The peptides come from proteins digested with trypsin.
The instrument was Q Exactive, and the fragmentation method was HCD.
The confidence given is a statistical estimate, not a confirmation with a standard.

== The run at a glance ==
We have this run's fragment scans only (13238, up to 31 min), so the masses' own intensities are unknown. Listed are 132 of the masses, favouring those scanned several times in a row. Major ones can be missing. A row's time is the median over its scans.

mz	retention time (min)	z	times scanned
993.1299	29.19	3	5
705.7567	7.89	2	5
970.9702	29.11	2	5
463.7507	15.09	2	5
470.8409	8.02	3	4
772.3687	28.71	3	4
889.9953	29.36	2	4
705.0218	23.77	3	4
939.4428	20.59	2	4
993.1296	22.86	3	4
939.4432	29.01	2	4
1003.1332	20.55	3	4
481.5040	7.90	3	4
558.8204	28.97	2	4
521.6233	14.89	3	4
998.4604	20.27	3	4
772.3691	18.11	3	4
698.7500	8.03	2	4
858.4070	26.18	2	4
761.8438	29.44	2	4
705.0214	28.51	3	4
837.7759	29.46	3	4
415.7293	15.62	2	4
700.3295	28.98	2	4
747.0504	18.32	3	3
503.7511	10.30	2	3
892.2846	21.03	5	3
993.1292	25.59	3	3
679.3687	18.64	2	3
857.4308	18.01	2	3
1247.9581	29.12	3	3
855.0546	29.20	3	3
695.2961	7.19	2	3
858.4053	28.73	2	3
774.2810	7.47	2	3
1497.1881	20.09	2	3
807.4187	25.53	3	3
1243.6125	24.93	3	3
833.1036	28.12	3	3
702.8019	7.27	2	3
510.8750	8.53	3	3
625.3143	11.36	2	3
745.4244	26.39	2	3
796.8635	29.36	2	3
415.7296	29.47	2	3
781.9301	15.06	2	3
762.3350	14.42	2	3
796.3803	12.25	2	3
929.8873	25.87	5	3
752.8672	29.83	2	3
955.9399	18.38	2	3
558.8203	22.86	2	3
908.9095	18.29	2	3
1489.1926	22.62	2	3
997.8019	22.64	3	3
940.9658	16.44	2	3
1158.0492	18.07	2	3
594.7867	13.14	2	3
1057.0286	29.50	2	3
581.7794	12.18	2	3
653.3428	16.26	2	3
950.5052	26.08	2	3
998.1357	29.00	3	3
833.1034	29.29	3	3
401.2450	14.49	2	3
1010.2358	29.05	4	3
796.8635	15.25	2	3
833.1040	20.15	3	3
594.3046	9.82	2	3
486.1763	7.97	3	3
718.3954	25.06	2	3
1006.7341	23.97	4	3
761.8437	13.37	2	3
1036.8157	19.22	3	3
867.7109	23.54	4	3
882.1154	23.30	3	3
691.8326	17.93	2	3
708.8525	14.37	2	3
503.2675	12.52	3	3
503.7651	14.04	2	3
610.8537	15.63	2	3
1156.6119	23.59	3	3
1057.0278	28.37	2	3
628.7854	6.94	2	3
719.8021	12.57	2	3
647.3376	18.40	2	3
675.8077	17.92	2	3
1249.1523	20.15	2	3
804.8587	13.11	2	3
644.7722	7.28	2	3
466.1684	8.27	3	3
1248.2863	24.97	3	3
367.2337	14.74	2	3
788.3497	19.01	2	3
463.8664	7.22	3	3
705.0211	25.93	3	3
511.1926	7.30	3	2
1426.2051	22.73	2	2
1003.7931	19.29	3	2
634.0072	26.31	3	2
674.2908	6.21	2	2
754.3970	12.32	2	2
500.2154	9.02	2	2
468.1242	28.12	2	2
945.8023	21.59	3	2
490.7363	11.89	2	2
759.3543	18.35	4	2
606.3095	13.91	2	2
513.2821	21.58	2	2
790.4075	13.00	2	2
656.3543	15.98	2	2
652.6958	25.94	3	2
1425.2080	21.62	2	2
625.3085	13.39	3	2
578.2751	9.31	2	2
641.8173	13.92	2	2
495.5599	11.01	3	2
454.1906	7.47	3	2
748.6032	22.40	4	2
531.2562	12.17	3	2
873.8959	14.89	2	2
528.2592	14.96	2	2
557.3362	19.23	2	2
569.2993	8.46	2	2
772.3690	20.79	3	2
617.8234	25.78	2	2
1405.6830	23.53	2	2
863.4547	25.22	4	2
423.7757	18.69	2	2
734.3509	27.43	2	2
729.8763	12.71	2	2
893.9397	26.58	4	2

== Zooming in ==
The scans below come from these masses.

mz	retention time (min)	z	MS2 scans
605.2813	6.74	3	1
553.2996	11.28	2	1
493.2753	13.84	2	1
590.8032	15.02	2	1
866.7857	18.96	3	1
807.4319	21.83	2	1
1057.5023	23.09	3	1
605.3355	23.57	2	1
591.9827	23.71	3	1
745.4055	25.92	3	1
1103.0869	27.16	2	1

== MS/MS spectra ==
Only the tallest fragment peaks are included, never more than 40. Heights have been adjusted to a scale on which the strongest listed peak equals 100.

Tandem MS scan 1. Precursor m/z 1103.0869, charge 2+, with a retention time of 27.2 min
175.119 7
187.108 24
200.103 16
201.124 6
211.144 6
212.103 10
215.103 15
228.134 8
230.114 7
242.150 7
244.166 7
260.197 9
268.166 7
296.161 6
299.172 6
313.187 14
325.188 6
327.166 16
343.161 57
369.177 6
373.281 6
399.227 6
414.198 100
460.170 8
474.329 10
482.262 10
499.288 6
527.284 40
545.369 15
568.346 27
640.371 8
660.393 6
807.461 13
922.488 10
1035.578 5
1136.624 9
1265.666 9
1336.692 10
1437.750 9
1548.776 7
Best hit: DVQALIQTAETIDFDATLLK
Match confidence: firm
Explained peaks:
175.119 7 unassigned
187.108 24 a2
200.103 16 internal QA
201.124 6 unassigned
211.144 6 unassigned
212.103 10 internal QT-H2O
215.103 15 b2
228.134 8 internal VQ
230.114 7 internal QT
242.150 7 internal IQ
244.166 7 unassigned
260.197 9 y2
268.166 7 unassigned
296.161 6 unassigned
299.172 6 internal VQA
313.187 14 internal QAL
325.188 6 unassigned
327.166 16 unassigned
343.161 57 b3
369.177 6 unassigned
373.281 6 y3
399.227 6 unassigned
414.198 100 b4
460.170 8 unassigned
474.329 10 y4
482.262 10 unassigned
499.288 6 a5
527.284 40 b5
545.369 15 y5
568.346 27 unassigned
640.371 8 b6
660.393 6 y6
807.461 13 y7
922.488 10 y8
1035.578 5 y9
1136.624 9 y10
1265.666 9 y11
1336.692 10 y12
1437.750 9 y13
1548.776 7 y14-NH3

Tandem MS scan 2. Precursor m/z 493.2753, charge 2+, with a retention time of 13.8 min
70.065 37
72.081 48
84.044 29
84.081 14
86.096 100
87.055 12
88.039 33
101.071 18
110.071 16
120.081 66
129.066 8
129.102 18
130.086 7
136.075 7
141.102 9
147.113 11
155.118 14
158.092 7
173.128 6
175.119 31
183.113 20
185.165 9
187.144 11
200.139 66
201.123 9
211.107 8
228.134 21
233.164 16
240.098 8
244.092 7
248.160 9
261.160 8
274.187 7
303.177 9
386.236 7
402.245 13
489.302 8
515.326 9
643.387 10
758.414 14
Best hit: NLDQLVQR
Match confidence: firm
Explained peaks:
70.065 37 unassigned
72.081 48 imm(V)
84.044 29 imm(Q-NH3)
84.081 14 unassigned
86.096 100 imm(L/I)
87.055 12 a1
88.039 33 imm(D)
101.071 18 imm(Q)
110.071 16 unassigned
120.081 66 unassigned
129.066 8 unassigned
129.102 18 unassigned
130.086 7 unassigned
136.075 7 unassigned
141.102 9 unassigned
147.113 11 unassigned
155.118 14 unassigned
158.092 7 y1-NH3
173.128 6 unassigned
175.119 31 y1
183.113 20 unassigned
185.165 9 unassigned
187.144 11 unassigned
200.139 66 a2
201.123 9 unassigned
211.107 8 b2-NH3
228.134 21 b2
233.164 16 unassigned
240.098 8 unassigned
244.092 7 internal DQ
248.160 9 unassigned
261.160 8 unassigned
274.187 7 unassigned
303.177 9 y2
386.236 7 unassigned
402.245 13 y3
489.302 8 unassigned
515.326 9 y4
643.387 10 y5
758.414 14 y6

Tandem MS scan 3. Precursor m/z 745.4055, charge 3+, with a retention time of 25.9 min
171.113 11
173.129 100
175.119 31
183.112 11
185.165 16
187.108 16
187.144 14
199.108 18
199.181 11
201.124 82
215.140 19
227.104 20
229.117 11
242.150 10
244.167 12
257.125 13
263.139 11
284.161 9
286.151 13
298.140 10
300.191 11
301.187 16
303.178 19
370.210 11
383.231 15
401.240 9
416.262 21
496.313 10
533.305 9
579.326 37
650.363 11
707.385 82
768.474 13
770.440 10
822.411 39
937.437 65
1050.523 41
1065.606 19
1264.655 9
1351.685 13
Best hit: TVVTLGAQLSTLLDDGAYIQR
Match confidence: firm
Explained peaks:
171.113 11 internal LG
173.129 100 a2
175.119 31 y1
183.112 11 b2-H2O
185.165 16 unassigned
187.108 16 unassigned
187.144 14 internal TL-CO
199.108 18 unassigned
199.181 11 unassigned
201.124 82 b2
215.140 19 internal TL
227.104 20 unassigned
229.117 11 internal LD
242.150 10 internal QL
244.167 12 unassigned
257.125 13 internal GAQ
263.139 11 unassigned
284.161 9 unassigned
286.151 13 y2-NH3
298.140 10 unassigned
300.191 11 b3
301.187 16 unassigned
303.178 19 y2
370.210 11 internal LGAQ
383.231 15 b4-H2O
401.240 9 b4
416.262 21 y3
496.313 10 b5-H2O
533.305 9 unassigned
579.326 37 y4
650.363 11 y5
707.385 82 y6
768.474 13 unassigned
770.440 10 b8
822.411 39 y7
937.437 65 y8
1050.523 41 y9
1065.606 19 unassigned
1264.655 9 y11
1351.685 13 y12

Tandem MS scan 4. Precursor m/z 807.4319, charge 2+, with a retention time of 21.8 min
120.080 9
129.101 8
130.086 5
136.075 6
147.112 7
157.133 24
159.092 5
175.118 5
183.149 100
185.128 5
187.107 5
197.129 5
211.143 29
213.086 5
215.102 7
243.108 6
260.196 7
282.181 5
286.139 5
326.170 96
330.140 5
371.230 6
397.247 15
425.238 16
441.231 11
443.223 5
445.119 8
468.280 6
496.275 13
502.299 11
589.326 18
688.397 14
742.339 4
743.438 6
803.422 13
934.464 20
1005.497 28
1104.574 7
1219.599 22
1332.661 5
Best hit: AIPIDVAMDVSNQLK
Match confidence: firm
Explained peaks:
120.080 9 unassigned
129.101 8 y1-H2O
130.086 5 y1-NH3
136.075 6 unassigned
147.112 7 y1
157.133 24 a2
159.092 5 unassigned
175.118 5 unassigned
183.149 100 unassigned
185.128 5 b2
187.107 5 unassigned
197.129 5 unassigned
211.143 29 unassigned
213.086 5 unassigned
215.102 7 unassigned
243.108 6 unassigned
260.196 7 y2
282.181 5 b3
286.139 5 internal DVA
326.170 96 internal PID
330.140 5 internal SNQ
371.230 6 y3-NH3
397.247 15 unassigned
425.238 16 internal PIDV
441.231 11 unassigned
443.223 5 internal SNQL
445.119 8 unassigned
468.280 6 unassigned
496.275 13 internal PIDVA
502.299 11 y4
589.326 18 y5
688.397 14 y6
742.339 4 unassigned
743.438 6 unassigned
803.422 13 y7
934.464 20 y8
1005.497 28 y9
1104.574 7 y10
1219.599 22 y11
1332.661 5 unassigned

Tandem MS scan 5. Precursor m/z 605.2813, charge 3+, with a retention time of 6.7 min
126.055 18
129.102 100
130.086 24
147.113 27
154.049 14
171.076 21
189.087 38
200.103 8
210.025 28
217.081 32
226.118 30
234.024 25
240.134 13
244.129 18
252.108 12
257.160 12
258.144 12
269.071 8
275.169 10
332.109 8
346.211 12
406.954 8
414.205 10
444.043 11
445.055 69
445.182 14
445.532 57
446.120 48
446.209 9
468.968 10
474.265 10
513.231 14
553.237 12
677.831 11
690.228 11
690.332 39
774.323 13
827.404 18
Best hit: SEDKAQDAAAHSEQAQK
Match confidence: firm
Explained peaks:
126.055 18 unassigned
129.102 100 y1-H2O
130.086 24 y1-NH3
147.113 27 y1
154.049 14 unassigned
171.076 21 unassigned
189.087 38 a2
200.103 8 unassigned
210.025 28 unassigned
217.081 32 b2
226.118 30 unassigned
234.024 25 unassigned
240.134 13 unassigned
244.129 18 unassigned
252.108 12 unassigned
257.160 12 y2-H2O
258.144 12 y2-NH3
269.071 8 unassigned
275.169 10 y2
332.109 8 b3
346.211 12 y3
406.954 8 unassigned
414.205 10 y7²⁺
444.043 11 unassigned
445.055 69 unassigned
445.182 14 unassigned
445.532 57 unassigned
446.120 48 unassigned
446.209 9 unassigned
468.968 10 unassigned
474.265 10 y4
513.231 14 b5-H2O
553.237 12 unassigned
677.831 11 y13²⁺
690.228 11 unassigned
690.332 39 y6
774.323 13 b7
827.404 18 y7

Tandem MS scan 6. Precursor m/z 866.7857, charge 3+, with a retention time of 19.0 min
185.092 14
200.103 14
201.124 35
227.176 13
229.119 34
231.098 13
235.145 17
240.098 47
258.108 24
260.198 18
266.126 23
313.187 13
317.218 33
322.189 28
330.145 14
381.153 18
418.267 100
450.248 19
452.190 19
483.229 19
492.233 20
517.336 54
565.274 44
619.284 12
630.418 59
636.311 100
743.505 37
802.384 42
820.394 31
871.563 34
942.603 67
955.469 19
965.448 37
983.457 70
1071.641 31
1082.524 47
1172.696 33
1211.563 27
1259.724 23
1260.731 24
Best hit: none found

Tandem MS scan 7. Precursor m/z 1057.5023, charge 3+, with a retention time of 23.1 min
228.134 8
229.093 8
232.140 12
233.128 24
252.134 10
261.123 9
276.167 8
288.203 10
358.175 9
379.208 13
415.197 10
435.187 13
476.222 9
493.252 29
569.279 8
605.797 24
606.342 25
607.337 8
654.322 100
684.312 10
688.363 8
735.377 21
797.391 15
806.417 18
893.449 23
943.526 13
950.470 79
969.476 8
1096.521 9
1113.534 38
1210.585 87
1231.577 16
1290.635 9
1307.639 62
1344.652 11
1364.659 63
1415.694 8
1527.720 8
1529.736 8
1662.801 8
Best hit: TAFDLGINHFDLANNYGPPYGSAEINFGR
Match confidence: firm
Explained peaks:
228.134 8 internal IN
229.093 8 internal NN
232.140 12 y2
233.128 24 internal PY-CO
252.134 10 internal GPP
261.123 9 internal PY
276.167 8 unassigned
288.203 10 unassigned
358.175 9 internal PPY
379.208 13 y3
415.197 10 internal YGPP
435.187 13 b4
476.222 9 y4-NH3
493.252 29 y4
569.279 8 unassigned
605.797 24 y11²⁺
606.342 25 unassigned
607.337 8 unassigned
654.322 100 y12²⁺
684.312 10 unassigned
688.363 8 unassigned
735.377 21 y6
797.391 15 unassigned
806.417 18 y7
893.449 23 y8
943.526 13 unassigned
950.470 79 y9
969.476 8 b9
1096.521 9 unassigned
1113.534 38 y10
1210.585 87 y11
1231.577 16 b11
1290.635 9 unassigned
1307.639 62 y12
1344.652 11 b12
1364.659 63 y13
1415.694 8 b13
1527.720 8 y14
1529.736 8 b14
1662.801 8 unassigned

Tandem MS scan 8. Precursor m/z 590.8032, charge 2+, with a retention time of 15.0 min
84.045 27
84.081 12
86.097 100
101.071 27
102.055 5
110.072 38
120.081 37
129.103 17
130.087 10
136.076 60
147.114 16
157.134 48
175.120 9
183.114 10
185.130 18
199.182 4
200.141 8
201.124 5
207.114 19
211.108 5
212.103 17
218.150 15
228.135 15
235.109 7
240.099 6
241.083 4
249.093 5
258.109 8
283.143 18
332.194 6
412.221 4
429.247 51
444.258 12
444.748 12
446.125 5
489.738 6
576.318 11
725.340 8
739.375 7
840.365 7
Best hit: ALQEYFPNAK
Match confidence: firm
Explained peaks:
84.045 27 imm(E-H2O)
84.081 12 imm(K-NH3)
86.097 100 imm(L/I)
101.071 27 imm(Q)
102.055 5 imm(E)
110.072 38 unassigned
120.081 37 imm(F)
129.103 17 y1-H2O
130.087 10 y1-NH3
136.076 60 imm(Y)
147.114 16 y1
157.134 48 a2
175.120 9 unassigned
183.114 10 unassigned
185.130 18 b2
199.182 4 unassigned
200.141 8 y2-H2O
201.124 5 y2-NH3
207.114 19 unassigned
211.108 5 unassigned
212.103 17 internal PN
218.150 15 y2
228.135 15 unassigned
235.109 7 unassigned
240.099 6 internal QE-H2O
241.083 4 unassigned
249.093 5 unassigned
258.109 8 internal QE
283.143 18 internal PNA
332.194 6 y3
412.221 4 y4-NH3
429.247 51 y4
444.258 12 unassigned
444.748 12 unassigned
446.125 5 unassigned
489.738 6 y8-H2O²⁺
576.318 11 y5
725.340 8 unassigned
739.375 7 y6
840.365 7 unassigned

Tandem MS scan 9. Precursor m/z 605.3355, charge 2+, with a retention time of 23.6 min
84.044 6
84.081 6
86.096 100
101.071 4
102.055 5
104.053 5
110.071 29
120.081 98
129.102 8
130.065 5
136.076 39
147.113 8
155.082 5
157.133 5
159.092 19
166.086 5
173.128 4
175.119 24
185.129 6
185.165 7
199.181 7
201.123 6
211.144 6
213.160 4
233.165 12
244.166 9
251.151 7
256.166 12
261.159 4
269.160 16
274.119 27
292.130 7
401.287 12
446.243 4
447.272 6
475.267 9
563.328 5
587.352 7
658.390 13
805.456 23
Best hit: GSFIFAADLIR
Match confidence: firm
Explained peaks:
84.044 6 unassigned
84.081 6 unassigned
86.096 100 imm(L/I)
101.071 4 unassigned
102.055 5 unassigned
104.053 5 unassigned
110.071 29 unassigned
120.081 98 imm(F)
129.102 8 unassigned
130.065 5 unassigned
136.076 39 unassigned
147.113 8 unassigned
155.082 5 unassigned
157.133 5 unassigned
159.092 19 unassigned
166.086 5 unassigned
173.128 4 unassigned
175.119 24 y1
185.129 6 unassigned
185.165 7 unassigned
199.181 7 unassigned
201.123 6 unassigned
211.144 6 unassigned
213.160 4 unassigned
233.165 12 internal FI-CO
244.166 9 unassigned
251.151 7 unassigned
256.166 12 unassigned
261.159 4 internal FI
269.160 16 unassigned
274.119 27 b3-H2O
292.130 7 b3
401.287 12 y3
446.243 4 unassigned
447.272 6 unassigned
475.267 9 unassigned
563.328 5 unassigned
587.352 7 y5
658.390 13 y6
805.456 23 y7

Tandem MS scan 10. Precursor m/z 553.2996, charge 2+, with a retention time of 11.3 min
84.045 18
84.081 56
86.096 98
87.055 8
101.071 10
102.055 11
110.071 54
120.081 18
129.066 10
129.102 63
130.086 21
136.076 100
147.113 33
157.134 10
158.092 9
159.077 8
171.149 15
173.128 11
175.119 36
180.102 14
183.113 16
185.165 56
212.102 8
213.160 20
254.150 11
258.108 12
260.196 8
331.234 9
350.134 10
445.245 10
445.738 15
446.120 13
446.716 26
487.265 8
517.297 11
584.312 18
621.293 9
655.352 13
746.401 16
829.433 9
Best hit: VLM(ox)TQGEALK
Match confidence: firm
Explained peaks:
84.045 18 imm(E-H2O)
84.081 56 imm(K-NH3)
86.096 98 imm(L/I)
87.055 8 unassigned
101.071 10 imm(Q)
102.055 11 imm(E)
110.071 54 unassigned
120.081 18 unassigned
129.066 10 unassigned
129.102 63 y1-H2O
130.086 21 y1-NH3
136.076 100 unassigned
147.113 33 y1
157.134 10 unassigned
158.092 9 unassigned
159.077 8 unassigned
171.149 15 unassigned
173.128 11 unassigned
175.119 36 unassigned
180.102 14 unassigned
183.113 16 unassigned
185.165 56 a2
212.102 8 unassigned
213.160 20 b2
254.150 11 unassigned
258.108 12 internal GEA
260.196 8 y2
331.234 9 y3
350.134 10 unassigned
445.245 10 unassigned
445.738 15 unassigned
446.120 13 unassigned
446.716 26 unassigned
487.265 8 unassigned
517.297 11 y5
584.312 18 unassigned
621.293 9 unassigned
655.352 13 unassigned
746.401 16 y7
829.433 9 unassigned

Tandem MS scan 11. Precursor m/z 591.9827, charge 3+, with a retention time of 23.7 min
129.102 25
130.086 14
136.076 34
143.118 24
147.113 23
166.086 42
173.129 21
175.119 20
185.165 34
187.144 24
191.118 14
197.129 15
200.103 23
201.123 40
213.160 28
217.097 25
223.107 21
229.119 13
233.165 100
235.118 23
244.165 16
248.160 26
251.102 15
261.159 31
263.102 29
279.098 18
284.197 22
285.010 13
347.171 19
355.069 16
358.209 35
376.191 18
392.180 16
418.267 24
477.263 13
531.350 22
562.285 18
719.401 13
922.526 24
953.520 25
Best hit: FDLFAQVPHLTFPGGK
Match confidence: good
Explained peaks:
129.102 25 y1-H2O
130.086 14 y1-NH3
136.076 34 unassigned
143.118 24 unassigned
147.113 23 y1
166.086 42 unassigned
173.129 21 unassigned
175.119 20 unassigned
185.165 34 unassigned
187.144 24 unassigned
191.118 14 unassigned
197.129 15 unassigned
200.103 23 unassigned
201.123 40 unassigned
213.160 28 unassigned
217.097 25 unassigned
223.107 21 unassigned
229.119 13 unassigned
233.165 100 unassigned
235.118 23 unassigned
244.165 16 unassigned
248.160 26 unassigned
251.102 15 unassigned
261.159 31 y3
263.102 29 b2
279.098 18 unassigned
284.197 22 unassigned
285.010 13 unassigned
347.171 19 internal FAQ
355.069 16 unassigned
358.209 35 y4
376.191 18 b3
392.180 16 unassigned
418.267 24 unassigned
477.263 13 y9²⁺
531.350 22 unassigned
562.285 18 unassigned
719.401 13 y7
922.526 24 unassigned
953.520 25 y9

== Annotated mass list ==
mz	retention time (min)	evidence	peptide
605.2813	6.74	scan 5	SEDKAQDAAAHSEQAQK
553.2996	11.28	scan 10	VLM(ox)TQGEALK
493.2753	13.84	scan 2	NLDQLVQR
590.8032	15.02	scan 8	ALQEYFPNAK
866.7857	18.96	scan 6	unlabelled
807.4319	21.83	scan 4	AIPIDVAMDVSNQLK
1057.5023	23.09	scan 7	TAFDLGINHFDLANNYGPPYGSAEINFGR
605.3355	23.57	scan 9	GSFIFAADLIR
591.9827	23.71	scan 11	FDLFAQVPHLTFPGGK
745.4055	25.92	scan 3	TVVTLGAQLSTLLDDGAYIQR
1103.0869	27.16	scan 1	DVQALIQTAETIDFDATLLK